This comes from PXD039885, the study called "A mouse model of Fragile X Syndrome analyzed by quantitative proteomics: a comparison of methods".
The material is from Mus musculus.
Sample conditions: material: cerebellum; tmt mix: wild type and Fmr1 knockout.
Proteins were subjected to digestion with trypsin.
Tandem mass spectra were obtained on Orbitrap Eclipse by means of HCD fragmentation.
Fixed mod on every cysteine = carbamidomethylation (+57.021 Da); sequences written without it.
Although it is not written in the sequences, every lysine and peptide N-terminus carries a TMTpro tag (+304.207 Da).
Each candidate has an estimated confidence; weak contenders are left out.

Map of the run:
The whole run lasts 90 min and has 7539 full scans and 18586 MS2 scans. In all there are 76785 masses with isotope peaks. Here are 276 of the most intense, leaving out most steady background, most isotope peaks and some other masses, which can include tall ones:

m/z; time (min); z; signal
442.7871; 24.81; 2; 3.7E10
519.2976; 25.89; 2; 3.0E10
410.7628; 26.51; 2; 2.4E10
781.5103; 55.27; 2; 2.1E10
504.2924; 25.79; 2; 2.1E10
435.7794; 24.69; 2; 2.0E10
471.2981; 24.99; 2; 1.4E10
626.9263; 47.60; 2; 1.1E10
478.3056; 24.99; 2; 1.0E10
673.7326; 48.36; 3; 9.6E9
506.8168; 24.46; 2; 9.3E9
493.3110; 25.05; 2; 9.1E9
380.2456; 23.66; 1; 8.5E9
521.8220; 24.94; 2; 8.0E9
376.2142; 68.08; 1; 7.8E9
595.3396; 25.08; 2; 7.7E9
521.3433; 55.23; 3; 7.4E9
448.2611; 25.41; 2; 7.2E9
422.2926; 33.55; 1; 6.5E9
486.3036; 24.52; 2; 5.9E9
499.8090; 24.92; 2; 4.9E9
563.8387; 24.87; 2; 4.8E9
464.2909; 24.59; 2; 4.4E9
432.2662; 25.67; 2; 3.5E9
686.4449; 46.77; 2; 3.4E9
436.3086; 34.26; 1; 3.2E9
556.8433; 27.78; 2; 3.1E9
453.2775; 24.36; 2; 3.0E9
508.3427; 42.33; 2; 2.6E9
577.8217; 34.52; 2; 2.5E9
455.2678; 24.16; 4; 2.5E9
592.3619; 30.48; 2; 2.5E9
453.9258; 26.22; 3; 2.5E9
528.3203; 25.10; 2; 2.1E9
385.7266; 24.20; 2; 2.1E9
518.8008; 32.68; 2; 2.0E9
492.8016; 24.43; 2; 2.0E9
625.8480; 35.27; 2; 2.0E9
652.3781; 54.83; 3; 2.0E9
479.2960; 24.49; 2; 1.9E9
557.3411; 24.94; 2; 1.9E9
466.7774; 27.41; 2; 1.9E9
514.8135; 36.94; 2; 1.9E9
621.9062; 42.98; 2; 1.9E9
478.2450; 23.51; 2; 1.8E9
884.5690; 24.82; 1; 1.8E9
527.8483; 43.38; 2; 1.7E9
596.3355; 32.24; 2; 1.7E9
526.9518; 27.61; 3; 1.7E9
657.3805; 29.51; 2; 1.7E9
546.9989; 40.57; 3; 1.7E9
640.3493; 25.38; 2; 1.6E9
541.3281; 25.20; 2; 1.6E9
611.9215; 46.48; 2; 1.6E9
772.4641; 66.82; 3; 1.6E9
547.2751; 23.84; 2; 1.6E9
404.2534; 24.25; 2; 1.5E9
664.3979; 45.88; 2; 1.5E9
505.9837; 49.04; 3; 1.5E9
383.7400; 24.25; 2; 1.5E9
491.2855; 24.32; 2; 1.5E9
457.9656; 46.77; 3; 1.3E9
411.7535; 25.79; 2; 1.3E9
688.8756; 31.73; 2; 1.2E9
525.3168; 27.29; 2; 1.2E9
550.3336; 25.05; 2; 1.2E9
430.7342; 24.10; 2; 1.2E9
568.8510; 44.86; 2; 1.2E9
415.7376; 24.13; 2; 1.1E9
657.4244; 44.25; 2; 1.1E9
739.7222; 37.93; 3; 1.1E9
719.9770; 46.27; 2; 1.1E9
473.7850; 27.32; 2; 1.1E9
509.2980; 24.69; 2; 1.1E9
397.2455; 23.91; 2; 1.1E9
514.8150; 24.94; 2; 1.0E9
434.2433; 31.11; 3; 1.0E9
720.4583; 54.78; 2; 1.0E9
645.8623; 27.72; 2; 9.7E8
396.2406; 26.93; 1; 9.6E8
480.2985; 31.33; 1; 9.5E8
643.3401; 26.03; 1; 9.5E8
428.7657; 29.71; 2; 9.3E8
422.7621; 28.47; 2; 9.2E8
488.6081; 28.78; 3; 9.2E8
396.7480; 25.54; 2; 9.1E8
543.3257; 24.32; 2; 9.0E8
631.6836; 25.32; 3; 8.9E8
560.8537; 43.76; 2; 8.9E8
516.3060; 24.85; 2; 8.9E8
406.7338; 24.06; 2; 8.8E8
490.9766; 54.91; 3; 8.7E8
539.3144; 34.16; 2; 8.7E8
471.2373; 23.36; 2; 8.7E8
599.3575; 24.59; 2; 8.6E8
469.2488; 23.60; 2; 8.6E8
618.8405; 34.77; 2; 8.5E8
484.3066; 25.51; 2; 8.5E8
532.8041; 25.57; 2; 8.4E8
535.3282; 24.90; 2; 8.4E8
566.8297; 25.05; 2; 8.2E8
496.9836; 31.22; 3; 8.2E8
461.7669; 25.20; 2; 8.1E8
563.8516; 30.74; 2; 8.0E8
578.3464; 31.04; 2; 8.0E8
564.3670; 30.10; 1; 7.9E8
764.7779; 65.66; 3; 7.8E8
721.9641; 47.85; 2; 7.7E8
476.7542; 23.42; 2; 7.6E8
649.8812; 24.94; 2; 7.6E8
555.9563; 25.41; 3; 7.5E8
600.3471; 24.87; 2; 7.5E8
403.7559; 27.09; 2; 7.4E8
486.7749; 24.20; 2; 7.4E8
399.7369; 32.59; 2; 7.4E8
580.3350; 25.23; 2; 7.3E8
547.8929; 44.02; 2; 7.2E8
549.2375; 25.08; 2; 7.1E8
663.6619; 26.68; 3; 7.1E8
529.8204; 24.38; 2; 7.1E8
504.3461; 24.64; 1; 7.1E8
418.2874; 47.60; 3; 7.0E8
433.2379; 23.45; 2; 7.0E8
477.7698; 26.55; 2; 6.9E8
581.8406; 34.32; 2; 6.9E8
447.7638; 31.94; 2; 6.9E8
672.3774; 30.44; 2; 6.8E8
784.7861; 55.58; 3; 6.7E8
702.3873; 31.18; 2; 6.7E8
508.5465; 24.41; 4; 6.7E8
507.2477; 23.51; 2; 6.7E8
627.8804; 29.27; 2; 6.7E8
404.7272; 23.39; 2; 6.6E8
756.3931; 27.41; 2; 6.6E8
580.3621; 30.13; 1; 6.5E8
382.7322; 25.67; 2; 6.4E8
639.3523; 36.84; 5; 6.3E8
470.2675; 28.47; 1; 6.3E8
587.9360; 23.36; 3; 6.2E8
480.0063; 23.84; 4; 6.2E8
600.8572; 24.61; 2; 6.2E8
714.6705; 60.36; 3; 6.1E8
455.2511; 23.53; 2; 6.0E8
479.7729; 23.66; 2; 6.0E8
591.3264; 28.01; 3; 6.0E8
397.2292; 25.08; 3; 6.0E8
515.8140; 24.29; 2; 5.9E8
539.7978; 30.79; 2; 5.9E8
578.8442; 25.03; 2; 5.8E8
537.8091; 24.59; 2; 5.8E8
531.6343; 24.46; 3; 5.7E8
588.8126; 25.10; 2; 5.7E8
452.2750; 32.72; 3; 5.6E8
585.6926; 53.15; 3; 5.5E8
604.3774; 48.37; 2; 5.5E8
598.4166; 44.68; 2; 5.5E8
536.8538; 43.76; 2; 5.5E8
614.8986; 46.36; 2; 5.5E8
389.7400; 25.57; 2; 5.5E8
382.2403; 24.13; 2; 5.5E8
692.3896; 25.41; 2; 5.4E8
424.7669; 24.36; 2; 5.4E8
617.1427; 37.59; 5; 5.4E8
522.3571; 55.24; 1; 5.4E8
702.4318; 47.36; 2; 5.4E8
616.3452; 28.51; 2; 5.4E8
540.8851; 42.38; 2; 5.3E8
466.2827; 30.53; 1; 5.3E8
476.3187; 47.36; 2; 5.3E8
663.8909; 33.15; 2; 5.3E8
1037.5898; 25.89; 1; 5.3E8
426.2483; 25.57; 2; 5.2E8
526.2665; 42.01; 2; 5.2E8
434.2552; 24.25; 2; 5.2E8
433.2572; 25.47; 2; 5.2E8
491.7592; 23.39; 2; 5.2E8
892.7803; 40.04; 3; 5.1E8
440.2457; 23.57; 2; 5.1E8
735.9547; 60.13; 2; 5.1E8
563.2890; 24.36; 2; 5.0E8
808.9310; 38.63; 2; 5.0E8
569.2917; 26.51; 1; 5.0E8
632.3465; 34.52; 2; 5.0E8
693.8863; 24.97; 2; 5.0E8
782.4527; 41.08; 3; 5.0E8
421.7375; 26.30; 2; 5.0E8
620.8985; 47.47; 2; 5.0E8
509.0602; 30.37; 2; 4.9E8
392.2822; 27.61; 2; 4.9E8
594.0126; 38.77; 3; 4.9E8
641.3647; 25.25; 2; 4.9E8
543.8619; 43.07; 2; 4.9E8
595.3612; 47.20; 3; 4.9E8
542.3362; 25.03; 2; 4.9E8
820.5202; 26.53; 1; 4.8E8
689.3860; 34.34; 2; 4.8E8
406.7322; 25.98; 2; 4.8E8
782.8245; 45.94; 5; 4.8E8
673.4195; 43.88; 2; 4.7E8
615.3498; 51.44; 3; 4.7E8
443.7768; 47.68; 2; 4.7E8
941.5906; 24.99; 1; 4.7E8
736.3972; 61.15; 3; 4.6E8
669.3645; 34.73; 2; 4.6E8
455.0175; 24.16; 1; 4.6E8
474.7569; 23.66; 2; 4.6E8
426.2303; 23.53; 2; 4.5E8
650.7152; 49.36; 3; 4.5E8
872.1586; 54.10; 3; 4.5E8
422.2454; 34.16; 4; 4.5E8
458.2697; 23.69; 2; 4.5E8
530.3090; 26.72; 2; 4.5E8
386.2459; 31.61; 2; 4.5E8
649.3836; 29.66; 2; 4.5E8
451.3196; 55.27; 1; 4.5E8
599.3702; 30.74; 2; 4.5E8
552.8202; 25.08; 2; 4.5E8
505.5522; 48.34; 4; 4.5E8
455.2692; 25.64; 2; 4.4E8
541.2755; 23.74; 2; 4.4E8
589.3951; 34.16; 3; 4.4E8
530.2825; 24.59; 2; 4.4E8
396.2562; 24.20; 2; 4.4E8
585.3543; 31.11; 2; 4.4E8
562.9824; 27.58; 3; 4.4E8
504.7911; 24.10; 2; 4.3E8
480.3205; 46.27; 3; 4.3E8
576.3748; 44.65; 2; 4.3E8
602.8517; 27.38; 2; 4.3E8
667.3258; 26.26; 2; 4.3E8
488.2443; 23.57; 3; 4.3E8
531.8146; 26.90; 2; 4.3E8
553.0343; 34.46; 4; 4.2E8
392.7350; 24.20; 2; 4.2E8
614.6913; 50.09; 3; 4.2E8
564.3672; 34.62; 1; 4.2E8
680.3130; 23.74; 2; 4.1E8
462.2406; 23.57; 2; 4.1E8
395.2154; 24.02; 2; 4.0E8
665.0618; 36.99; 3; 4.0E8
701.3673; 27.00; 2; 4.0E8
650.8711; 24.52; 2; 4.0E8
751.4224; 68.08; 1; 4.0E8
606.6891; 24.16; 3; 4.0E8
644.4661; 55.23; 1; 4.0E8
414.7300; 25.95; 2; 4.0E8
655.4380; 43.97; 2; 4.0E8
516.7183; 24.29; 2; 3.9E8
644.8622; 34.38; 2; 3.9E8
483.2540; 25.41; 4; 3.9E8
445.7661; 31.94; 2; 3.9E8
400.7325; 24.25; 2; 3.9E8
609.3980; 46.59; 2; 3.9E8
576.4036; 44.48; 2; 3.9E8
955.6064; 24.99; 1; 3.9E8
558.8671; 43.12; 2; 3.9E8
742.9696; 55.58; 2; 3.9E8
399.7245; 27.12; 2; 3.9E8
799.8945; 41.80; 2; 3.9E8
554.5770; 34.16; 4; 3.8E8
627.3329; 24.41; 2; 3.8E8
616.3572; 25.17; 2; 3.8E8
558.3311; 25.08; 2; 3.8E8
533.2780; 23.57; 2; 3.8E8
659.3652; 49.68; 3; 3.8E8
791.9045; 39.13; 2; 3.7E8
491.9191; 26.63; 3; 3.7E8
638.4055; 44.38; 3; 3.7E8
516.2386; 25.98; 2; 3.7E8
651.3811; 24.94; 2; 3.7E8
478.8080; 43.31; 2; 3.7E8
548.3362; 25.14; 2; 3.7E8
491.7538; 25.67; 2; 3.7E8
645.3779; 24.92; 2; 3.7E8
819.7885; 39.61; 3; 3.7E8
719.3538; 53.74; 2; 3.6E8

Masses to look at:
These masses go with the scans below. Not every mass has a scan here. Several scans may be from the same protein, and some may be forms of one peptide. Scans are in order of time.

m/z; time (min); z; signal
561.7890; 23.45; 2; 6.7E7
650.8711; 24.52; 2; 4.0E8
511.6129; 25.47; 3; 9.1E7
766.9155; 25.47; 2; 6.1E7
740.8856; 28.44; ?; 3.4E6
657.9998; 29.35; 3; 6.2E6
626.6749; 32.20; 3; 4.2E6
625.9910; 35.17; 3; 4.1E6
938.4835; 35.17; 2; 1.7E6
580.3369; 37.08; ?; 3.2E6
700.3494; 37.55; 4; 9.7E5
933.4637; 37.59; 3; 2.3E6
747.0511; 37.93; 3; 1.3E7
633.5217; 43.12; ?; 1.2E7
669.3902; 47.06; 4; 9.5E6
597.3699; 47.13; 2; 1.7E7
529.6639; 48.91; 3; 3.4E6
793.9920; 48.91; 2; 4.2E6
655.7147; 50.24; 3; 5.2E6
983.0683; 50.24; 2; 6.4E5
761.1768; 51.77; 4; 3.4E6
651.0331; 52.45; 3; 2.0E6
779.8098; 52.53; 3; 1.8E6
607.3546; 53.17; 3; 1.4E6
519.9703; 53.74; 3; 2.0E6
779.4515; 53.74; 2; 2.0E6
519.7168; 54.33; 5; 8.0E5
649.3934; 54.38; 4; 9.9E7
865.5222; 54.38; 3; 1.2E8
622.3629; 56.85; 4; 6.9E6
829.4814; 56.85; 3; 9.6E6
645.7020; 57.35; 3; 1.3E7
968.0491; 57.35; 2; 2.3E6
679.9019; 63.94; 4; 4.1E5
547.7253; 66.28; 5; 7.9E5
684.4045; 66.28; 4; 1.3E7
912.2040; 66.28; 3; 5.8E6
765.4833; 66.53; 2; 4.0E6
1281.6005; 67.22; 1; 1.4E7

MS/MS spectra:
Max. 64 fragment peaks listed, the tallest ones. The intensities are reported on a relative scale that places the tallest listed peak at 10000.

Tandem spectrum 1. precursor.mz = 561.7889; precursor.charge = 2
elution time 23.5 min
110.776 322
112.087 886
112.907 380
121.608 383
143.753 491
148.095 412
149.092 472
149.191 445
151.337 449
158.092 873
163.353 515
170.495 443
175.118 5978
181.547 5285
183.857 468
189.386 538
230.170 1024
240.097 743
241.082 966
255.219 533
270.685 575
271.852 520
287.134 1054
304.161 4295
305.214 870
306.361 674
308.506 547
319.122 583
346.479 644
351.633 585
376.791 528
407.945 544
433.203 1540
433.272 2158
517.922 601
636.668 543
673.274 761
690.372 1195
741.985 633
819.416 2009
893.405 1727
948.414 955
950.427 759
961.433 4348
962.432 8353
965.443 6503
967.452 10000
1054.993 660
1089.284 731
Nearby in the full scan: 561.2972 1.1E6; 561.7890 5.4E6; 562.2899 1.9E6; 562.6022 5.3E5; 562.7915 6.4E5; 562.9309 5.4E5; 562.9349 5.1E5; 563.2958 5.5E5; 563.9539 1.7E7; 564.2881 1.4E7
Match: not identified

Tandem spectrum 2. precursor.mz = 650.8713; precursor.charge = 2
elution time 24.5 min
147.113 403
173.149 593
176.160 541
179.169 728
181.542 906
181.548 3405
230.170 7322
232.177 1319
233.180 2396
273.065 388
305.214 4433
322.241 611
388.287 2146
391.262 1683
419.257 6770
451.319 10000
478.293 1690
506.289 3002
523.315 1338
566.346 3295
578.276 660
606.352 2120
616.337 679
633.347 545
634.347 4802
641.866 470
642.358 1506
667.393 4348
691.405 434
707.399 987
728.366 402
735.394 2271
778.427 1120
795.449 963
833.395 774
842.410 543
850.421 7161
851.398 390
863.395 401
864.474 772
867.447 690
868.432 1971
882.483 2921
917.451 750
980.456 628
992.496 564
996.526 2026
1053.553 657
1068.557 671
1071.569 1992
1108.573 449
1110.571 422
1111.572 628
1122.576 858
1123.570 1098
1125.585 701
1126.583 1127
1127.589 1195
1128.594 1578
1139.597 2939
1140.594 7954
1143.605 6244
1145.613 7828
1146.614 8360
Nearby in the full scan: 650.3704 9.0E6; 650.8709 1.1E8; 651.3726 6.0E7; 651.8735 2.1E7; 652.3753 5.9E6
Match: NSGTGEK (confidence 55%)
From: Myelin expression factor 2 (Myef2, Q8C854), if the peptide is right
Annotated peaks: 451.319: y1, 850.421: b6, 419.257: b1, 305.214: intact tag, 506.289: b2, 882.483: y6, 478.293: a2, 391.262: a1, 642.358: parent-NH3 2+, 778.427: y5-NH3, 795.449: y5, 833.395: b6-NH3, 864.474: y6-H2O, 641.866: parent-H2O 2+

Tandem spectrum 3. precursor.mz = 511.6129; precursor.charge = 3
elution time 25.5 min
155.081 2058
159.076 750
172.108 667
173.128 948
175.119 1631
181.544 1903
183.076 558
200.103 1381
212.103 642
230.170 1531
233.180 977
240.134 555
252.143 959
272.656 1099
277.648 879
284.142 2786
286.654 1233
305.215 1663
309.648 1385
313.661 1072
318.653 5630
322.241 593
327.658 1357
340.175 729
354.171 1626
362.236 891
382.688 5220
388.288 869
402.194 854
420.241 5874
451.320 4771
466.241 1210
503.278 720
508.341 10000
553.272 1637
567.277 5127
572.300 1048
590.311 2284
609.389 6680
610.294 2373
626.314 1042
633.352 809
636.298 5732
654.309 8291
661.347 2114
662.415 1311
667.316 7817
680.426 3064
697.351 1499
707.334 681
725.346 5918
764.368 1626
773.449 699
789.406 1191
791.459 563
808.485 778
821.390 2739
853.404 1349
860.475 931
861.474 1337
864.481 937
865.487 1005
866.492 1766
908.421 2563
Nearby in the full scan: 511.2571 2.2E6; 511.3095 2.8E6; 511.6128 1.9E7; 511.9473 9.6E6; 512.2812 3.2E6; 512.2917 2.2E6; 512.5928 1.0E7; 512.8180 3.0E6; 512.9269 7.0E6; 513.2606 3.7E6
Match: DM[Oxidation]SAQATGK (confidence 99%)
From: Alanine--tRNA ligase, cytoplasmic (Aars1, Q8BGQ7)
Annotated peaks: 508.341: y2, 654.309: b3, 609.389: y3, 725.346: b4, 420.241: b1, 636.298: b3-H2O, 567.277: b2, 451.320: y1, 680.426: y4, 590.311: b3-CH4SO, 661.347: b4-CH4SO, 305.215: intact tag, 697.351: a4, 200.103: internal AQ, 853.404: b5, 662.415: y4-H2O, 789.406: b5-CH4SO, 626.314: a3, 808.485: y5, 159.076: internal SA, 503.278: b2-CH4SO, 707.334: b4-H2O, 172.108: internal AQ-CO, 791.459: y5-NH3

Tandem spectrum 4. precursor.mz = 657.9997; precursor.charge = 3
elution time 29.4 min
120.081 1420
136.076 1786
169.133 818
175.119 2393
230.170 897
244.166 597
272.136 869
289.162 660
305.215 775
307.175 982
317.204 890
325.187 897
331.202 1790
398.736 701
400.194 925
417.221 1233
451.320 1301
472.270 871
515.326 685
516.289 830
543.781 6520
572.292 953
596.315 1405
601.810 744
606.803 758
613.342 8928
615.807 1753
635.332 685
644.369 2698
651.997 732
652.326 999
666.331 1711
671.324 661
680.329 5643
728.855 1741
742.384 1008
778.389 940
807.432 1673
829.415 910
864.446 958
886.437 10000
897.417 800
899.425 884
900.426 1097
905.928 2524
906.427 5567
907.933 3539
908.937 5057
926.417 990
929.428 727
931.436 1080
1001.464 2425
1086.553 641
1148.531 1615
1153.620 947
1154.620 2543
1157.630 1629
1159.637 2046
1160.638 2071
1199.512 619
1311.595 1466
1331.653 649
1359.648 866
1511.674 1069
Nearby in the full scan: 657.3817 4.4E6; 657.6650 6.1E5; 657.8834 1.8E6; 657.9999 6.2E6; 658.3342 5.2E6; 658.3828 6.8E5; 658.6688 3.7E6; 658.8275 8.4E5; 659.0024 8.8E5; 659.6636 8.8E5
Match: RAEYFDGSEPVQNR (confidence 99%)
From: Pre-mRNA-splicing factor SYF1 (Xab2, Q9DCD2)
Annotated peaks: 886.437: y8, 613.342: y5, 543.781: b6 2+, 680.329: b9 2+, 644.369: b3-NH3, 1001.464: y9, 175.119: y1, 331.202: b3 2+, 136.076: imm. Y, 615.807: b8 2+, 728.855: b10 2+, 807.432: b4-NH3, 1148.531: y10, 1311.595: y11, 120.081: imm. F, 596.315: y5-NH3, 417.221: y3, 1511.674: y13, 742.384: y6, 652.326: parent-NH3 3+, 307.175: y5 2+, 572.292: b7 2+, 778.389: b11 2+, 400.194: y3-NH3, 829.415: y7, 325.187: internal PVQ, 272.136: y2-NH3, 1359.648: b9, 516.289: y4, 305.215: intact tag, 606.803: b8-H2O 2+, 651.997: parent-H2O 3+, 515.326: b2-NH3, 671.324: b9-H2O 2+, 289.162: y2, 1331.653: a9, 1086.553: b6

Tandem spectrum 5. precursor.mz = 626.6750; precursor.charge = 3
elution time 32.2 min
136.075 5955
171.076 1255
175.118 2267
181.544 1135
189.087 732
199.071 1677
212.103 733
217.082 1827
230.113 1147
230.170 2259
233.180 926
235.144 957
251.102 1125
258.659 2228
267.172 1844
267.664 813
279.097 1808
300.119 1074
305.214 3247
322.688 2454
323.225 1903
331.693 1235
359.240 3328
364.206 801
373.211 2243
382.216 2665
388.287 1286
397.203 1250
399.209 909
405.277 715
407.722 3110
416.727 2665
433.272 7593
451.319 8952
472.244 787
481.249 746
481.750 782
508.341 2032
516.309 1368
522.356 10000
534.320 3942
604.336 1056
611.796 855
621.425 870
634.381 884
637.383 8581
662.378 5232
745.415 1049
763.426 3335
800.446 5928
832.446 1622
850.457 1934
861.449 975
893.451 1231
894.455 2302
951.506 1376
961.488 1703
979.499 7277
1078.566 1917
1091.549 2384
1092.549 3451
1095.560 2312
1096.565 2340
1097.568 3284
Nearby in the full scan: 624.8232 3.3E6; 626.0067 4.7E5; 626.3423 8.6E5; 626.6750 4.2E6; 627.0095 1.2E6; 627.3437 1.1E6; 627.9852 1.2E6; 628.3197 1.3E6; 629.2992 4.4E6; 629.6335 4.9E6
Match: QTQTSEVYDAK (confidence 99%)
From: Pericentriolar material 1 protein (Pcm1, Q9R0L6)
Annotated peaks: 522.356: y2, 451.319: y1, 637.383: y3, 433.272: b1, 979.499: b6, 136.075: imm. Y, 800.446: y4, 662.378: b3, 534.320: b2, 763.426: b4, 1097.568: y7-H2O, 305.214: intact tag, 850.457: b5, 1078.566: b7, 217.082: internal SE, 279.097: internal YD, 961.488: b6-H2O, 199.071: internal SE-H2O, 832.446: b5-H2O, 951.506: a6, 516.309: b2-H2O, 171.076: internal TS-H2O, 230.113: internal TQ, 251.102: internal YD-CO, 745.415: b4-H2O, 634.381: a3, 212.103: internal TQ-H2O, 189.087: internal TS, 405.277: a1

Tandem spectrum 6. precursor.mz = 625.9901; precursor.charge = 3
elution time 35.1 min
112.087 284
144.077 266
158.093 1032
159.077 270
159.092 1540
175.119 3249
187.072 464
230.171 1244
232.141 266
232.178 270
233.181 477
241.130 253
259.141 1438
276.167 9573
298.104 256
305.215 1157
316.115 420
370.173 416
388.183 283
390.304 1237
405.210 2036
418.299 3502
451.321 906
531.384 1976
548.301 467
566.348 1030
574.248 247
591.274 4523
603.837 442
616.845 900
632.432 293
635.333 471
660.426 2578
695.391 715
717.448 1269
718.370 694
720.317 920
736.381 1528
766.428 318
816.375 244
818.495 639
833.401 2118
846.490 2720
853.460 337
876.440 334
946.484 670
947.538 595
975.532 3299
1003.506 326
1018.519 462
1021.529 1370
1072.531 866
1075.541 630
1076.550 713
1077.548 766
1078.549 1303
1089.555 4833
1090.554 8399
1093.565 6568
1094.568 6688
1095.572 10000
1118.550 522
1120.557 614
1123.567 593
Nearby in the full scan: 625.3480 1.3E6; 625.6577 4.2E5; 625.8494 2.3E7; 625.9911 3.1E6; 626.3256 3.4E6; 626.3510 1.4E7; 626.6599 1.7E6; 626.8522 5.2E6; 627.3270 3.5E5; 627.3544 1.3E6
Match: QDSTWTSAEDK (confidence 90%)
From: Complement component receptor 1-like protein (Cr1l, Q64735)
Annotated peaks: 159.092: imm. W, 736.381: b4, 305.215: intact tag, 566.348: y2, 451.321: y1, 695.391: y3, 718.370: b4-H2O, 1123.567: y7-NH3, 635.333: b3, 548.301: b2, 853.460: y5, 766.428: y4
Further peaks fit a co-eluting peptide: LLEGEETR/2 at m/z 625.85, with 175.119: y1, 276.167: y2, 405.210: y3, 531.384: b2, 591.274: y5, 660.426: b3, 717.448: b4, 720.317: y6, 833.401: y7, 846.490: b5, 975.532: b6

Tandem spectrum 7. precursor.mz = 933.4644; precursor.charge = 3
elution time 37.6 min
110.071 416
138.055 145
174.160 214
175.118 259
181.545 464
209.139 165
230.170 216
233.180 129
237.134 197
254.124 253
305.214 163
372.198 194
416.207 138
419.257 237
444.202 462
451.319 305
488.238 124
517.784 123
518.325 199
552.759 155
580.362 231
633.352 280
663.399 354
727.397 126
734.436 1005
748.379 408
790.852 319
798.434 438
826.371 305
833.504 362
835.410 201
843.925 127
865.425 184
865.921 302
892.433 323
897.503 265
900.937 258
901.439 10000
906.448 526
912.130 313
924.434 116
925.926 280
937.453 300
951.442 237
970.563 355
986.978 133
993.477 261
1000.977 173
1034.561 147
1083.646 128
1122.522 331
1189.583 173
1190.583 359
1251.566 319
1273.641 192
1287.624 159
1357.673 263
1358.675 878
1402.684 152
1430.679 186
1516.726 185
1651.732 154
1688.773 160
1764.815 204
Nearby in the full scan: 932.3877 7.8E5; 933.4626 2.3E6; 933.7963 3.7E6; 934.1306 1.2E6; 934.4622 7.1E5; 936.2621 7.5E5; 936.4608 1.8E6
Match: NVDDSASEESNQALHVAM[Oxidation]EK (confidence 99%)
From: Golgin subfamily A member 2 (Golga2, Q921M4)
Annotated peaks: 734.436: y4-CH4SO, 906.448: b6, 798.434: y4, 110.071: imm. H, 748.379: b4, 833.504: y5-CH4SO, 970.563: y6-CH4SO, 663.399: y3-CH4SO, 1122.522: b8, 1251.566: b9, 912.130: parent-CH4SO 3+, 451.319: y1, 633.352: b3, 897.503: y5, 993.477: b7, 419.257: b1, 951.442: b15 2+, 580.362: y2, 1764.815: b14, 835.410: b5, 518.325: b2, 1000.977: b16 2+, 305.214: intact tag, 1651.732: b13, 1034.561: y6, 1083.646: y7-CH4SO, 727.397: y3, 517.784: y6 2+

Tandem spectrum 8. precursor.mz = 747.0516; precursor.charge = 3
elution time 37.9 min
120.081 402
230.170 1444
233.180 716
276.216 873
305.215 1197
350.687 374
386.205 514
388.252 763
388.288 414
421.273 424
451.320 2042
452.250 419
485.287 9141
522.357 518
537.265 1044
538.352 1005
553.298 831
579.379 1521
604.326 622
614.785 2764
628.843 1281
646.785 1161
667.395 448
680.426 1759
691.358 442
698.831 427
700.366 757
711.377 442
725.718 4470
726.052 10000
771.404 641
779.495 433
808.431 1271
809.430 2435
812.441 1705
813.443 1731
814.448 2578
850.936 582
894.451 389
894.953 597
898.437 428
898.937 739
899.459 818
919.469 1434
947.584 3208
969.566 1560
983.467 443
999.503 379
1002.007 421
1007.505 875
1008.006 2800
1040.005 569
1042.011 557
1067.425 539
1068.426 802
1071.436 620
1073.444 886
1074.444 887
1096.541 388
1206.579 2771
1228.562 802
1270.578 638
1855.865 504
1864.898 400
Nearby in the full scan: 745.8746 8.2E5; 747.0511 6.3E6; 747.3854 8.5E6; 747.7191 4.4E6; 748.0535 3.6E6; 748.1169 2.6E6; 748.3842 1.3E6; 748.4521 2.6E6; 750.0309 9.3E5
Match: not identified

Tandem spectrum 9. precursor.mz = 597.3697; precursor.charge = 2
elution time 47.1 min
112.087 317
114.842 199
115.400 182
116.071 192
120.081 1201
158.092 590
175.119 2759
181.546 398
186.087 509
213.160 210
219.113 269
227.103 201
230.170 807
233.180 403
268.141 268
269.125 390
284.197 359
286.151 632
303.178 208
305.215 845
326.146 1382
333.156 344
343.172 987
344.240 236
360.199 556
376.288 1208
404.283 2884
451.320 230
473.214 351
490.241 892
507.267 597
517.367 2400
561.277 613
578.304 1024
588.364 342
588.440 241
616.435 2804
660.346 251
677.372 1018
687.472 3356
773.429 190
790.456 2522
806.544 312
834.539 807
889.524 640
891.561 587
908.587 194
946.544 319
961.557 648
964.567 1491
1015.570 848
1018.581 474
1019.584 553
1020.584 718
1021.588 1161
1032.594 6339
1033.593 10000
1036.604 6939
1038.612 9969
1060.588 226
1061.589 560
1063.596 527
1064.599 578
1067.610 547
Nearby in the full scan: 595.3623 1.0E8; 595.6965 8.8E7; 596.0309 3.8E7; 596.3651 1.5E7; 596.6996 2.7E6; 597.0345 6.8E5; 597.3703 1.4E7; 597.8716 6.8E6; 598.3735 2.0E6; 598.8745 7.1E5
Match: VLVAFGQR (confidence 99%)
From: Trafficking protein particle complex subunit 4 (Trappc4, Q9ES56)
Annotated peaks: 687.472: b4, 404.283: b1, 616.435: b3, 175.119: y1, 790.456: y7, 517.367: b2, 376.288: a1, 120.081: imm. F, 578.304: y5, 677.372: y6, 343.172: y3-NH3, 490.241: y4-NH3, 305.215: intact tag, 834.539: b5, 286.151: y2-NH3, 561.277: y5-NH3, 507.267: y4, 158.092: y1-NH3, 891.561: b6, 360.199: y3, 284.197: internal LVA, 333.156: internal FGQ, 588.364: parent-H2O 2+, 112.087: imm. R-NH3, 806.544: a5, 660.346: y6-NH3, 588.440: a3, 303.178: y2, 773.429: y7-NH3

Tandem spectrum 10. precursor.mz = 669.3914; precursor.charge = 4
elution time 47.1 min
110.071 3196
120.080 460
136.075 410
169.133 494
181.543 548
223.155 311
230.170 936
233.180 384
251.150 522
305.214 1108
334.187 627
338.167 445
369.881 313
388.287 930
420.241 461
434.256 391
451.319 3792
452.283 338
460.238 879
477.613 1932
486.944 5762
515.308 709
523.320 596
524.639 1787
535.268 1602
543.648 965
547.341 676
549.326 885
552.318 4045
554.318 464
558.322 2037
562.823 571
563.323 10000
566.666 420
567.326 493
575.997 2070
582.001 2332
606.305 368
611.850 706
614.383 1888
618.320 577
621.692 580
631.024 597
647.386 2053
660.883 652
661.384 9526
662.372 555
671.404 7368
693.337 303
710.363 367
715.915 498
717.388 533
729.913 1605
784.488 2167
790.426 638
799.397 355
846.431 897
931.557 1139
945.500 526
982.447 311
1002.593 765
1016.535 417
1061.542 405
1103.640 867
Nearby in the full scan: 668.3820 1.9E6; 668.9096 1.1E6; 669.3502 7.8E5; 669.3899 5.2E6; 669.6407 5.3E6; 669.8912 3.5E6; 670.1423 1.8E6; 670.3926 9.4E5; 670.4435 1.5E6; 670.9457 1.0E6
Match: DDASKPVHLTAFLGYK (confidence 99%)
From: Large ribosomal subunit protein uL3 (Rpl3, P27659)
Annotated peaks: 563.323: b5 2+, 661.384: b7 2+, 671.404: y3, 486.944: b8 3+, 451.319: y1, 110.071: imm. H, 582.001: b11 3+, 784.488: y4, 558.322: b10 3+, 614.383: y2, 524.639: b9 3+, 729.913: b8 2+, 535.268: b2, 931.557: y5, 305.214: intact tag, 1103.640: y7, 1002.593: y6, 611.850: b6 2+, 334.187: internal PVH, 631.024: b12 3+, 251.150: internal HL, 554.318: b5-H2O 2+, 420.241: b1, 120.080: imm. F, 136.075: imm. Y, 606.305: b3, 223.155: internal HL-CO, 693.337: b4

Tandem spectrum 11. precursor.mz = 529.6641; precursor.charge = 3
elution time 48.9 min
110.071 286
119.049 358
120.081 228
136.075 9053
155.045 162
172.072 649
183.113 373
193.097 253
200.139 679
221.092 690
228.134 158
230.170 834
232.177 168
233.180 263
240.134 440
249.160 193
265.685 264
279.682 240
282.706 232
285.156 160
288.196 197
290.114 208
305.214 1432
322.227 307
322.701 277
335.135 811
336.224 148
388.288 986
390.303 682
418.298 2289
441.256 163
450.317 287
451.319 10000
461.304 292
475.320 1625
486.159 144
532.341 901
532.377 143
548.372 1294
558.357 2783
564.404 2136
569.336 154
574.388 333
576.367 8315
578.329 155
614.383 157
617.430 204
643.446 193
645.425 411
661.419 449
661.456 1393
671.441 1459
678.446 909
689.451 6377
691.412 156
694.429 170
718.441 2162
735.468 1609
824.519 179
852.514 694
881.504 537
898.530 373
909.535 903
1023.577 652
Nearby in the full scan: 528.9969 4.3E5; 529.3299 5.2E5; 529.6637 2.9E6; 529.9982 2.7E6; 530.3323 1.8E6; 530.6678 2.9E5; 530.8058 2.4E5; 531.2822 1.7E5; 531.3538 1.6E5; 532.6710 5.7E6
Match: IGTIYGNLK (confidence 99%)
From: Alanine--tRNA ligase, cytoplasmic (Aars1, Q8BGQ7)
Annotated peaks: 451.319: y1, 136.075: imm. Y, 576.367: b3, 689.451: b4, 558.357: b3-H2O, 418.298: b1, 718.441: y4-NH3, 564.404: y2, 475.320: b2, 735.468: y4, 671.441: b4-H2O, 305.214: intact tag, 661.456: a4, 548.372: a3, 678.446: y3, 909.535: b6, 335.135: internal YGN, 852.514: b5, 221.092: internal YG, 390.303: a1, 200.139: internal NL-CO, 1023.577: b7, 172.072: internal GN, 881.504: y5-NH3, 661.419: y3-NH3, 898.530: y5, 193.097: internal YG-CO, 282.706: y2 2+, 824.519: a5, 441.256: y5-NH3 2+, 285.156: internal GNL, 228.134: internal NL

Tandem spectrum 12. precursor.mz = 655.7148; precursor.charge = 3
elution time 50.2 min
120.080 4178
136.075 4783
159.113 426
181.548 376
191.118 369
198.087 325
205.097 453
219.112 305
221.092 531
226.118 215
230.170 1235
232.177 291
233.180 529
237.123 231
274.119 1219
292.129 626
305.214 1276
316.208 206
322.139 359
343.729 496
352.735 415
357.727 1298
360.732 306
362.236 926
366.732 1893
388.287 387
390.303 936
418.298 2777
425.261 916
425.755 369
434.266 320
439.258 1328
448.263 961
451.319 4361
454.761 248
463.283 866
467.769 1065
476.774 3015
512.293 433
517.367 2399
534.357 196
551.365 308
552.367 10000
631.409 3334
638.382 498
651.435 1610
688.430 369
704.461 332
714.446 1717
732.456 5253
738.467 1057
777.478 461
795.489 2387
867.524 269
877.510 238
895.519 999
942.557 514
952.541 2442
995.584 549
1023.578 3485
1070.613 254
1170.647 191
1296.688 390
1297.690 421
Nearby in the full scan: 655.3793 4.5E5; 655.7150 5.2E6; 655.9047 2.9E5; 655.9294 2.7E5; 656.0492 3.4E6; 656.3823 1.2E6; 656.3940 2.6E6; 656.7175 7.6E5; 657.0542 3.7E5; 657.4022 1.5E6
Match: IVNTYGAFGSVTK (confidence 99%)
From: Lipase maturation factor 1 (Lmf1, Q3U3R4)
Annotated peaks: 552.367: y2, 732.456: b4, 136.075: imm. Y, 451.319: y1, 120.080: imm. F, 1023.578: b7, 631.409: b3, 418.298: b1, 952.541: b6, 517.367: b2, 795.489: y5, 714.446: b4-H2O, 651.435: y3, 305.214: intact tag, 738.467: y4, 895.519: b5, 390.303: a1, 292.129: internal YGA, 995.584: y7-H2O, 221.092: internal YG, 942.557: y6, 777.478: y5-H2O, 205.097: internal FG, 1297.690: b10-H2O isotope, 1296.688: b10-H2O, 191.118: internal AF-CO, 322.139: internal TYG, 704.461: a4, 360.732: y4-H2O 2+, 219.112: internal AF, 867.524: a5, 1070.613: y8, 877.510: b5-H2O, 534.357: y2-H2O, 1170.647: b8

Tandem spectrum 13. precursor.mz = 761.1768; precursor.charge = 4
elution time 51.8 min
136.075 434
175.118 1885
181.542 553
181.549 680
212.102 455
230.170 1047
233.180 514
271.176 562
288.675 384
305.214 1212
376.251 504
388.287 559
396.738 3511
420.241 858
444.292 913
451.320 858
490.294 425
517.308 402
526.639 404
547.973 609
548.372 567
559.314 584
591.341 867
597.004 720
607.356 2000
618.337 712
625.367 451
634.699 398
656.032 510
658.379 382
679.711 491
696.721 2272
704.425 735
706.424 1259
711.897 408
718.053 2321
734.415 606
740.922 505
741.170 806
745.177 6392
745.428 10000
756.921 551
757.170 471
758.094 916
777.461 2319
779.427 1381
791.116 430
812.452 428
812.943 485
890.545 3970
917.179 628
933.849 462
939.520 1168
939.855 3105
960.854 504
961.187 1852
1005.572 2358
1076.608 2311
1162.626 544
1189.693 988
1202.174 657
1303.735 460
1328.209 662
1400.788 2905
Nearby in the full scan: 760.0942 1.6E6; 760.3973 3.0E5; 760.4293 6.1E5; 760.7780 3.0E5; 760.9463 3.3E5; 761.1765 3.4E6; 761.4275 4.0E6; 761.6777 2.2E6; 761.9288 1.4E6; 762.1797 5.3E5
Match: DRPFM[Oxidation]GGQKPNLADLAVYGVLR (confidence 99%)
From: Prostaglandin E synthase 2 (Ptges2, Q8BWM0)
Annotated peaks: 745.428: parent-CH4SO 4+ isotope, 745.177: parent-CH4SO 4+, 890.545: y8, 1400.788: y13, 1005.572: y9, 718.053: b14 3+, 777.461: y7, 1076.608: y10, 607.356: y5, 175.118: y1, 779.427: b16 3+, 706.424: y6, 305.214: intact tag, 1189.693: y11, 444.292: y4, 420.241: b1, 618.337: b11 3+, 1328.209: b19 2+, 547.973: b9 3+, 559.314: b2-NH3, 271.176: y2-NH3, 756.921: parent-NH3 4+, 656.032: b12 3+, 679.711: b13 3+, 812.943: b9-NH3 2+, 757.170: parent-NH3 4+ isotope, 1303.735: y12, 212.102: internal PN, 136.075: imm. Y, 812.452: b17 3+, 288.675: b2 2+

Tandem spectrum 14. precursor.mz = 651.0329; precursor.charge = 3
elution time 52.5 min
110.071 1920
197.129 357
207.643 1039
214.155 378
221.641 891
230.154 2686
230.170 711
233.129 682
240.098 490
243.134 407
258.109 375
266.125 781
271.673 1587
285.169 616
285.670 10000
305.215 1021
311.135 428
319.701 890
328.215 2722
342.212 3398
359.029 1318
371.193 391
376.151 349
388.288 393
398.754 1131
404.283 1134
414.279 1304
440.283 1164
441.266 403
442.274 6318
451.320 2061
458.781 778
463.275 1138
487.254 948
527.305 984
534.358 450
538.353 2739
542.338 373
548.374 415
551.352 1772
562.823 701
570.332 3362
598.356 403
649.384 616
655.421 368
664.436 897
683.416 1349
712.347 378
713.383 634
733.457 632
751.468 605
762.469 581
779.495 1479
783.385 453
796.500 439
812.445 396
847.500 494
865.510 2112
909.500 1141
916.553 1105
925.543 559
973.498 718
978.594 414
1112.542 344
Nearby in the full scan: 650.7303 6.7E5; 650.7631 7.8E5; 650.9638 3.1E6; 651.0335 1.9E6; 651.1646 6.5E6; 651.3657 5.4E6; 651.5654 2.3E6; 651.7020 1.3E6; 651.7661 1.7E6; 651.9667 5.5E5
Match: VFISNIPYDM[Oxidation]K (confidence 99%)
From: Myelin expression factor 2 (Myef2, Q8C854)
Annotated peaks: 865.510: b5, 451.320: y1, 551.352: b2, 909.500: y5-CH4SO, 404.283: b1, 305.215: intact tag, 487.254: y5 2+, 664.436: b3, 973.498: y5, 713.383: y3, 733.457: b4-H2O, 649.384: y3-CH4SO, 751.468: b4, 847.500: b5-H2O, 534.358: y2-CH4SO, 978.594: b6, 598.356: y2, 812.445: y4-CH4SO

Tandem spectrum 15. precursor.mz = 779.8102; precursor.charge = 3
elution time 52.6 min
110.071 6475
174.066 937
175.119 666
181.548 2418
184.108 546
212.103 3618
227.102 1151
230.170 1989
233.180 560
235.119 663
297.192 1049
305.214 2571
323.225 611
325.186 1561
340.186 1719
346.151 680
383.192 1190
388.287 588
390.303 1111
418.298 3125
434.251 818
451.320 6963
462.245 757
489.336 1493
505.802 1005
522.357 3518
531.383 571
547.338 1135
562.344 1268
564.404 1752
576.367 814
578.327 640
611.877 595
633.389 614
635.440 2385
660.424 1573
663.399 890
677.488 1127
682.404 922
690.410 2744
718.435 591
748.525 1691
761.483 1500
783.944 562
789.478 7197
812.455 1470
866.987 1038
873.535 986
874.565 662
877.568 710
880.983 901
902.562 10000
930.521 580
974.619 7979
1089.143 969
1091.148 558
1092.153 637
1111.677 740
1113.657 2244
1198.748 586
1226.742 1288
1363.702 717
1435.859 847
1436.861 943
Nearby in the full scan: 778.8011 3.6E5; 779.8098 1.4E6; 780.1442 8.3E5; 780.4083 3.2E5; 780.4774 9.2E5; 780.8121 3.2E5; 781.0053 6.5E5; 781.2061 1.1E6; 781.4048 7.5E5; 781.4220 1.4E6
Match: IASGGVLPNIHPELLAK (confidence 99%)
From: Core histone macro-H2A.1 (Macroh2a1, Q9QZQ8)
Annotated peaks: 902.562: b7, 974.619: y6, 789.478: b6, 451.320: y1, 110.071: imm. H, 212.103: internal PN, 522.357: y2, 418.298: b1, 690.410: b5, 305.214: intact tag, 635.440: y3, 1113.657: b9, 340.186: internal PEL, 748.525: y4, 325.186: internal LPN, 761.483: a6, 489.336: b2, 1226.742: b10, 227.102: internal PE, 547.338: y7-H2O 2+, 390.303: a1, 1436.861: y10 isotope, 682.404: b11 2+, 1435.859: y10, 576.367: b3, 462.245: internal PNIH, 1111.677: y7, 877.568: y5, 235.119: internal HP, 874.565: a7, 633.389: b4, 718.435: y10 2+, 1198.748: a10, 184.108: internal PN-CO

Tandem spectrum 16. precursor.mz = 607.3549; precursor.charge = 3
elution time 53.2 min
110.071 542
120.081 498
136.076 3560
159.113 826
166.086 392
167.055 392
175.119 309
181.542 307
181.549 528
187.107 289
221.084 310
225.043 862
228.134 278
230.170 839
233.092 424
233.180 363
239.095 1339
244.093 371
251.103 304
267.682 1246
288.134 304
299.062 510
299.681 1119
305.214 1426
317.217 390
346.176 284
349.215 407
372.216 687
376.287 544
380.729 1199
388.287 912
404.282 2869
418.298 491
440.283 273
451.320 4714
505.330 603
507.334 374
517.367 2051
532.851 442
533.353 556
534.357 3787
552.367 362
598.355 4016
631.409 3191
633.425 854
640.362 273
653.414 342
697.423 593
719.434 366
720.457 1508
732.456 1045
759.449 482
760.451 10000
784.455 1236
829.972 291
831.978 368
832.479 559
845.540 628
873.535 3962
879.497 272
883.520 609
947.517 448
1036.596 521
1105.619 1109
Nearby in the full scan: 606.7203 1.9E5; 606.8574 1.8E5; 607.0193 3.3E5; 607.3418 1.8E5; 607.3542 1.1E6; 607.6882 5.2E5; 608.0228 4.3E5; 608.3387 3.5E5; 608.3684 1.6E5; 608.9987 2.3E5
Match: VLNELYSVM[Oxidation]K (confidence 99%)
From: SLIT-ROBO Rho GTPase-activating protein 2 (Srgap2, Q91Z67)
Annotated peaks: 760.451: b4, 451.320: y1, 598.355: y2, 873.535: b5, 534.357: y2-CH4SO, 136.076: imm. Y, 631.409: b3, 404.282: b1, 517.367: b2, 720.457: y4-CH4SO, 305.214: intact tag, 267.682: y2-CH4SO 2+, 784.455: y4, 299.681: y2 2+, 1105.619: b7-H2O, 732.456: a4, 633.425: y3-CH4SO, 159.113: internal SV-CO, 845.540: a5, 883.520: y5-CH4SO, 697.423: y3, 376.287: a1, 1036.596: b6, 947.517: y5, 233.092: internal YS-H2O, 349.215: y3 2+, 317.217: y3-CH4SO 2+, 244.093: internal NE, 251.103: internal YS, 187.107: internal SV, 228.134: internal LN

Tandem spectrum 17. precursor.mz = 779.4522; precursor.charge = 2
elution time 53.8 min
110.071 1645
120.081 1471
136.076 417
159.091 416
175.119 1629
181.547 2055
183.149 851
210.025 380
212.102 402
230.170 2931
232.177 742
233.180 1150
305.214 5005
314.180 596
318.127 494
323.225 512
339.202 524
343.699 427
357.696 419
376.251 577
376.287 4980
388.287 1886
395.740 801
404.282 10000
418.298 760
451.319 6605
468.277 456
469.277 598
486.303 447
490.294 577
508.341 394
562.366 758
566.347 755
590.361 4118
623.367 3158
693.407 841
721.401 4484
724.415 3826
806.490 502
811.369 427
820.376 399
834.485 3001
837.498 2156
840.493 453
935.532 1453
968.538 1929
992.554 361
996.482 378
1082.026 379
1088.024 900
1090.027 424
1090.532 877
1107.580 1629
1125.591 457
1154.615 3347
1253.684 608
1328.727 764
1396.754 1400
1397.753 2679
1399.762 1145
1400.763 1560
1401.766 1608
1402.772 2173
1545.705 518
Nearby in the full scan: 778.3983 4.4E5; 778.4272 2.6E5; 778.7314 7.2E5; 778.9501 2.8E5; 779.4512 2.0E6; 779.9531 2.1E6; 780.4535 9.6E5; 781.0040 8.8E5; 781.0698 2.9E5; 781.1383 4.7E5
Match: VWMLTGDK (confidence 99%)
From: Probable phospholipid-transporting ATPase IIA (Atp9a, O70228)
Annotated peaks: 404.282: b1, 451.319: y1, 305.214: intact tag, 376.287: a1, 721.401: b3, 590.361: b2, 724.415: y4, 1154.615: y7, 623.367: y3, 834.485: b4, 837.498: y5, 968.538: y6, 1107.580: b7, 935.532: b5, 693.407: a3, 562.366: a2, 566.347: y2, 806.490: a4, 318.127: internal WM, 159.091: imm. W, 992.554: b6

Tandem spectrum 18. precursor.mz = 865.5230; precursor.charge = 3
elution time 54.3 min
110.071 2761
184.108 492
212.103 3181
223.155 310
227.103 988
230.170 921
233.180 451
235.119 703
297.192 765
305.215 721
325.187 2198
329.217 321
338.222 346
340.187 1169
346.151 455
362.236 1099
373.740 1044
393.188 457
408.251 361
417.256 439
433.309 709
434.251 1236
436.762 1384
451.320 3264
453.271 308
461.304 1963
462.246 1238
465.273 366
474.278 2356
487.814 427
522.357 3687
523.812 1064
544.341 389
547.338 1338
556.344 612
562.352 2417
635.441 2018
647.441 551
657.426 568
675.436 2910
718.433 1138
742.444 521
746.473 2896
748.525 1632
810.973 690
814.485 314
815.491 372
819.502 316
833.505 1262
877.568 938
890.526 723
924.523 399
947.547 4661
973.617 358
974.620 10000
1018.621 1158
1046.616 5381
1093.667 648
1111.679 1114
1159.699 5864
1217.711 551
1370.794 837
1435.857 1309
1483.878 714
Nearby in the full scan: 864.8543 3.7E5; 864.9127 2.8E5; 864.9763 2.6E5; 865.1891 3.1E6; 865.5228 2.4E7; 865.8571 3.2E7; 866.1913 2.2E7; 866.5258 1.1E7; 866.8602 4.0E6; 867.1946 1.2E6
Relative to scan 15, the neutral mass is about 257.14 Da heavier. Recurring here: that scan's y2, y3, y4, y5, y6, y7, y10 and y10 2+. Shifted by that mass: scan 15's b1 to 675.436 (b4 here), b2 to 746.473 (b5 here), b3 to 833.505 (b6 here), b4 to 890.526 (b7 here), b5 to 947.547 (b8 here).
Match: GVTIASGGVLPNIHPELLAK (confidence 99%)
From: Core histone macro-H2A.1 (Macroh2a1, Q9QZQ8)
Annotated peaks: 974.620: y6, 1159.699: b10, 1046.616: b9, 947.547: b8, 522.357: y2, 451.320: y1, 212.103: internal PN, 675.436: b4, 746.473: b5, 110.071: imm. H, 562.352: b3, 325.187: internal LPN, 635.441: y3, 461.304: b2, 748.525: y4, 547.338: y7-H2O 2+, 1435.857: y10, 833.505: b6, 462.246: internal PNIH, 340.187: internal PEL, 1018.621: a9, 718.433: y10 2+, 1111.679: y7, 362.236: b1, 227.103: internal PE, 877.568: y5, 1370.794: b12, 890.526: b7, 305.215: intact tag, 1483.878: b13, 433.309: a2, 235.119: internal HP, 810.973: b14 2+, 1093.667: y7-H2O, 556.344: y7 2+, 657.426: b4-H2O, 647.441: a4, 184.108: internal PN-CO, 487.814: y6 2+, 544.341: b3-H2O, 815.491: b6-H2O, 453.271: internal PELL

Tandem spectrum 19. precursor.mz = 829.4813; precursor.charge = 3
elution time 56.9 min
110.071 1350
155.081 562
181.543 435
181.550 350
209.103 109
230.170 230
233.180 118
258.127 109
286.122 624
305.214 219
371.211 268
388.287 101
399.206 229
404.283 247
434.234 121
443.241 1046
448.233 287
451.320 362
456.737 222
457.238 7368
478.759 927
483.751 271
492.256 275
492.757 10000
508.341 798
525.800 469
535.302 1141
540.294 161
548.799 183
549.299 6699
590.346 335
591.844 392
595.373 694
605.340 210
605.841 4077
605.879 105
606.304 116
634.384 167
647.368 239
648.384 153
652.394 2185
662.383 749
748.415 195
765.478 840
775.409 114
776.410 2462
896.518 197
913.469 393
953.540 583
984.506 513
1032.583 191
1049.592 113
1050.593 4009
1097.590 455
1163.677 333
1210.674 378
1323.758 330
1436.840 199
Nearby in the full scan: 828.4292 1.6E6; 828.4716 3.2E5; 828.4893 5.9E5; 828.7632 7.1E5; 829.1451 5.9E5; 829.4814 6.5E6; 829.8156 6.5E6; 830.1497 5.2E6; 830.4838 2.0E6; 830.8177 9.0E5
Match: VGEGEHAILLLPGMLGSGK (confidence 99%)
From: Serine hydrolase BPHL (Bphl, Q8R164)
Annotated peaks: 492.757: b7 2+, 457.238: b6 2+, 549.299: b8 2+, 605.841: b9 2+, 1050.593: y8, 776.410: b5, 652.394: y4, 110.071: imm. H, 765.478: y5, 508.341: y2, 662.383: b10 2+, 595.373: y3, 286.122: internal PGM, 953.540: y7, 155.081: internal PG, 984.506: b7, 525.800: y8 2+, 1097.590: b8, 913.469: b6, 1210.674: b9, 451.320: y1, 590.346: b3, 1163.677: y9, 1323.758: b10, 448.233: b6-H2O 2+, 483.751: b7-H2O 2+, 404.283: b1, 647.368: b4, 399.206: internal LPGM, 305.214: intact tag, 1436.840: b11, 896.518: y6, 748.415: a5, 1032.583: y8-H2O, 634.384: y4-H2O, 540.294: b8-H2O 2+, 209.103: internal HA

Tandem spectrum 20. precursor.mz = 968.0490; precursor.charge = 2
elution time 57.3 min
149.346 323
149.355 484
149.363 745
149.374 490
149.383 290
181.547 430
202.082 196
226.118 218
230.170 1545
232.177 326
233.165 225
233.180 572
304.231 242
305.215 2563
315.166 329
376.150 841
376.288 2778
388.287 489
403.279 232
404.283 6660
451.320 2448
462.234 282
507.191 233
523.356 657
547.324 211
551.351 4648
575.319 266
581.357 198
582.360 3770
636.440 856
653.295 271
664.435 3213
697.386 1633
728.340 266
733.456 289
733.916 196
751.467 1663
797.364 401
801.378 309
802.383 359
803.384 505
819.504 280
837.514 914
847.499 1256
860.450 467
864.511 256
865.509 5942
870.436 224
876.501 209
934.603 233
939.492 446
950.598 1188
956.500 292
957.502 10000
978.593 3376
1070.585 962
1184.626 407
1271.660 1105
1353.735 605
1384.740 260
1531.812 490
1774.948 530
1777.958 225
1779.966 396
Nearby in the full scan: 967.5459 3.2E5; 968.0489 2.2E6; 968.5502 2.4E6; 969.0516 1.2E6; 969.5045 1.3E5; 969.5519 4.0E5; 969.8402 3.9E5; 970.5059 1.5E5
Compared with scan 14, this peptide measures about 15.99 Da lighter. The peaks in common include scan 14's b1, b2, b3, b4, b5, b6 and y1. Shifted by that mass: scan 14's y2 to 582.360, y3 to 697.386, y5 to 957.502.
Match: VFISNIPYDMK (confidence 99%)
From: Myelin expression factor 2 (Myef2, Q8C854)
Annotated peaks: 957.502: y5, 404.283: b1, 865.509: b5, 551.351: b2, 582.360: y2, 978.593: b6, 664.435: b3, 376.288: a1, 305.215: intact tag, 451.320: y1, 751.467: b4, 697.386: y3, 847.499: b5-H2O, 950.598: a6, 1271.660: y8, 1070.585: y6, 837.514: a5, 636.440: a3, 376.150: internal PYD, 523.356: a2, 1353.735: b9, 1531.812: y10, 860.450: y4, 939.492: y5-H2O, 1184.626: y7, 315.166: internal ISN, 733.456: b4-H2O, 462.234: internal FISN, 1384.740: y9, 507.191: internal PYDM, 202.082: internal SN

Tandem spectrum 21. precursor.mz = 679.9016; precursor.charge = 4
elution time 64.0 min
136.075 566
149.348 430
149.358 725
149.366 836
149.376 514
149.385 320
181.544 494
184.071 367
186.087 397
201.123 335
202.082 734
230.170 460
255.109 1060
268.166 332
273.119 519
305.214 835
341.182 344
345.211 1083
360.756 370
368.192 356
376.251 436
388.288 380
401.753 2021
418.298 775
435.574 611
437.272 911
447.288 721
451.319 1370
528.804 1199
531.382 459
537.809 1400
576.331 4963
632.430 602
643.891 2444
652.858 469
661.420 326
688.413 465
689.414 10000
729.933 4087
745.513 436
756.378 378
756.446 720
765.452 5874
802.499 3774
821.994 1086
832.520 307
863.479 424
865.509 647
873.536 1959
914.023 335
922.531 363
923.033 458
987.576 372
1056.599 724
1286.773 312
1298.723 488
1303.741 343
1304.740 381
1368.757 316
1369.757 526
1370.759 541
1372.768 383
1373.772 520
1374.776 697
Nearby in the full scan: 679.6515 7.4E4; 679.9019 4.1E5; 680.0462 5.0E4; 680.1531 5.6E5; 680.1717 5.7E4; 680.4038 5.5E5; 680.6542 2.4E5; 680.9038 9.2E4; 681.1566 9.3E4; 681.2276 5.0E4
Match: AAELIANSLATAGD[Dehydrated]GLIELRK (confidence 80%)
From: Prohibitin 1 (Phb1, P67778), if the peptide is right
Annotated peaks: 689.414: b4, 765.452: y12 2+, 576.331: b3, 729.933: y11 2+, 802.499: b5, 643.891: y9 2+, 873.536: b6, 451.319: y1, 821.994: y13 2+, 255.109: internal ANS-H2O, 305.214: intact tag, 202.082: internal NS, 1056.599: b8-H2O, 447.288: b2, 756.446: y12-H2O 2+, 865.509: y14 2+, 273.119: internal ANS, 923.033: y15 2+ isotope, 376.251: b1, 186.087: internal AN, 987.576: b7, 360.756: y3 2+, 184.071: internal NS-H2O, 922.531: y15 2+, 201.123: internal SL, 914.023: y15-NH3 2+, 661.420: a4, 1286.773: y9, 832.520: y4-NH3

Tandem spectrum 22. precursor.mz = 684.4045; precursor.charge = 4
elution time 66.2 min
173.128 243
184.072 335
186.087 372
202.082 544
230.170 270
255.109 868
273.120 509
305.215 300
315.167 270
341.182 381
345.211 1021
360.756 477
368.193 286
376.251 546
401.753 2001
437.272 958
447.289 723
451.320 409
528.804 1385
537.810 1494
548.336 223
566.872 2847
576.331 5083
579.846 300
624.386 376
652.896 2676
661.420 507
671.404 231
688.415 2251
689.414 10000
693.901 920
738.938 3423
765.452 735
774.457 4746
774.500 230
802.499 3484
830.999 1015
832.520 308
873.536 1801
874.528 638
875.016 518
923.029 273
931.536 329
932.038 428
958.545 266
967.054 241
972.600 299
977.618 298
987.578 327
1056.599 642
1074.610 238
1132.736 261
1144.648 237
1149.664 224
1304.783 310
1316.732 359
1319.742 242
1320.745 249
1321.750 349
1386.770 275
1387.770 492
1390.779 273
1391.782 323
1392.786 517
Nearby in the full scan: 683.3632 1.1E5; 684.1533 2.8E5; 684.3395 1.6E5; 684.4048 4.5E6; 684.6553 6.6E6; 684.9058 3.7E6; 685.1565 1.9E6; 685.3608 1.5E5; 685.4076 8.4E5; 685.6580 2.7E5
Match: AAELIANSLATAGDGLIELRK (confidence 99%)
From: Prohibitin 1 (Phb1, P67778)
Annotated peaks: 689.414: b4, 576.331: b3, 774.457: y12 2+, 802.499: b5, 738.938: y11 2+, 566.872: y7 2+, 652.896: y9 2+, 688.415: y10 2+, 873.536: b6, 830.999: y13 2+, 255.109: internal ANS-H2O, 765.452: y12-H2O 2+, 447.289: b2, 1056.599: b8-H2O, 376.251: b1, 202.082: internal NS, 273.120: internal ANS, 661.420: a4, 360.756: y3 2+, 932.038: y15 2+ isotope, 451.320: y1, 624.386: y8 2+, 186.087: internal AN, 184.072: internal NS-H2O, 931.536: y15 2+, 987.578: b7, 1304.783: y9, 832.520: y4-NH3, 305.215: intact tag, 923.029: y15-NH3 2+, 315.167: internal NSL, 958.545: y16-NH3 2+, 1132.736: y7, 967.054: y16 2+, 1074.610: b8, 671.404: b4-H2O, 774.500: a5, 548.336: a3

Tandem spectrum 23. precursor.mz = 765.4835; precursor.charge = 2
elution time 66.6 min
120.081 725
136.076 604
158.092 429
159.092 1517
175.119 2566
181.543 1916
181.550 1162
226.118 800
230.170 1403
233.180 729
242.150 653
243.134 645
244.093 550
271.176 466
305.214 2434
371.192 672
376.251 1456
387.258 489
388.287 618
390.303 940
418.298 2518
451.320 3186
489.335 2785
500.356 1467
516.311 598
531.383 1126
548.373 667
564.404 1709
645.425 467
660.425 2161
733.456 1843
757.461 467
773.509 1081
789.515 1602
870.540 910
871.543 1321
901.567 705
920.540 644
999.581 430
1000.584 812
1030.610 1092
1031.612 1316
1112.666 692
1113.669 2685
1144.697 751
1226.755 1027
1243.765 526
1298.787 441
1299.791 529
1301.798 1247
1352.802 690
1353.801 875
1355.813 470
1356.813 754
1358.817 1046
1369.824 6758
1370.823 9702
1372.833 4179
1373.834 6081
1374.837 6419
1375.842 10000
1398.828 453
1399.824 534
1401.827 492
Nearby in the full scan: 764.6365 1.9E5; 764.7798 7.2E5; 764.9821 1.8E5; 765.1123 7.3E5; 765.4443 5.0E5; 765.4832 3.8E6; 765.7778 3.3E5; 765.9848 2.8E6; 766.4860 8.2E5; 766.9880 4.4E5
Match: LLELQELVLR (confidence 99%)
From: Golgin subfamily A member 2 (Golga2, Q921M4)
Annotated peaks: 175.119: y1, 418.298: b1, 305.214: intact tag, 660.425: b3, 500.356: y4, 1031.612: b6 isotope, 531.383: b2, 1030.610: b6, 773.509: b4, 390.303: a1, 870.540: y7, 901.567: b5, 1112.666: y9, 757.461: y6, 271.176: y2-NH3, 999.581: y8, 158.092: y1-NH3

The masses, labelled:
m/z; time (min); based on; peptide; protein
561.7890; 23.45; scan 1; not assigned; -
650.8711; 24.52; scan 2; NSGTGEK (uncertain); Myef2, if the peptide is right
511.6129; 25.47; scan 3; DM[Oxidation]SAQATGK; Aars1
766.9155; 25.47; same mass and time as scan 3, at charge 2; DM[Oxidation]SAQATGK; Aars1
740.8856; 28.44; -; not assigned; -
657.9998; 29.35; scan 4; RAEYFDGSEPVQNR; Xab2
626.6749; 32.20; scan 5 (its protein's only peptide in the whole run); QTQTSEVYDAK; Pcm1 (rests on one peptide)
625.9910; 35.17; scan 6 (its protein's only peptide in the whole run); QDSTWTSAEDK; Cr1l (rests on one peptide)
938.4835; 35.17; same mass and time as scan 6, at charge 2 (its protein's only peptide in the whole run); QDSTWTSAEDK; Cr1l (rests on one peptide)
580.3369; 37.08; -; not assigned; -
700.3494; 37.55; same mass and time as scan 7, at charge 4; NVDDSASEESNQALHVAM[Oxidation]EK; Golga2
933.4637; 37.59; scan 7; NVDDSASEESNQALHVAM[Oxidation]EK; Golga2
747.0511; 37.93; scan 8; not assigned; -
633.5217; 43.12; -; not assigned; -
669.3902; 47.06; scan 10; DDASKPVHLTAFLGYK; Rpl3
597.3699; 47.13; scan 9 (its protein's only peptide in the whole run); VLVAFGQR; Trappc4 (rests on one peptide)
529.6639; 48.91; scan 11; IGTIYGNLK; Aars1
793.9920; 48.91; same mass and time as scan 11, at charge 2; IGTIYGNLK; Aars1
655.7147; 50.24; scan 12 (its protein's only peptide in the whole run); IVNTYGAFGSVTK; Lmf1 (rests on one peptide)
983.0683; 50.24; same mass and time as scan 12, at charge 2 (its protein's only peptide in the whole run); IVNTYGAFGSVTK; Lmf1 (rests on one peptide)
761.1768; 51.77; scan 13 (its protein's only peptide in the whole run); DRPFM[Oxidation]GGQKPNLADLAVYGVLR; Ptges2 (rests on one peptide)
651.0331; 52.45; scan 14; VFISNIPYDM[Oxidation]K; Myef2
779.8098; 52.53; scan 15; IASGGVLPNIHPELLAK; Macroh2a1
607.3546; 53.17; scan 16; VLNELYSVM[Oxidation]K; Srgap2
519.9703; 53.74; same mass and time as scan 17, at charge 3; VWMLTGDK; Atp9a
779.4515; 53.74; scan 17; VWMLTGDK; Atp9a
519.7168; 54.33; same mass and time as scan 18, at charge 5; GVTIASGGVLPNIHPELLAK; Macroh2a1
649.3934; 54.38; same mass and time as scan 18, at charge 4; GVTIASGGVLPNIHPELLAK; Macroh2a1
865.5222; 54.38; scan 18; GVTIASGGVLPNIHPELLAK; Macroh2a1
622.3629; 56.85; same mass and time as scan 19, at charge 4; VGEGEHAILLLPGMLGSGK; Bphl
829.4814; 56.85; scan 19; VGEGEHAILLLPGMLGSGK; Bphl
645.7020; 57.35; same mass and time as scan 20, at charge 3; VFISNIPYDMK; Myef2
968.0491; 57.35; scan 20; VFISNIPYDMK; Myef2
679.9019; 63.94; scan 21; AAELIANSLATAGD[Dehydrated]GLIELRK (uncertain); Phb1, if the peptide is right
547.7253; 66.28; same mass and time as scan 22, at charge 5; AAELIANSLATAGDGLIELRK; Phb1
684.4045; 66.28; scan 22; AAELIANSLATAGDGLIELRK; Phb1
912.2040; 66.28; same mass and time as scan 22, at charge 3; AAELIANSLATAGDGLIELRK; Phb1
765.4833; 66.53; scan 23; LLELQELVLR; Golga2
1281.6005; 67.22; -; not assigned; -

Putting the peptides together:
- Scans 3 and 11: 2 peptides of Alanine--tRNA ligase, cytoplasmic (Aars1, Q8BGQ7). These scans cover residues 576-584 and 935-943 of its 968 residues.
- Scans 7 and 23: 2 peptides of Golgin subfamily A member 2 (Golga2, Q921M4). These scans cover residues 785-804 and 879-888 of its 999 residues.
- Scans 15 and 18: 2 peptides of Core histone macro-H2A.1 (Macroh2a1, Q9QZQ8). These scans cover residues 97-116 of its 369 residues.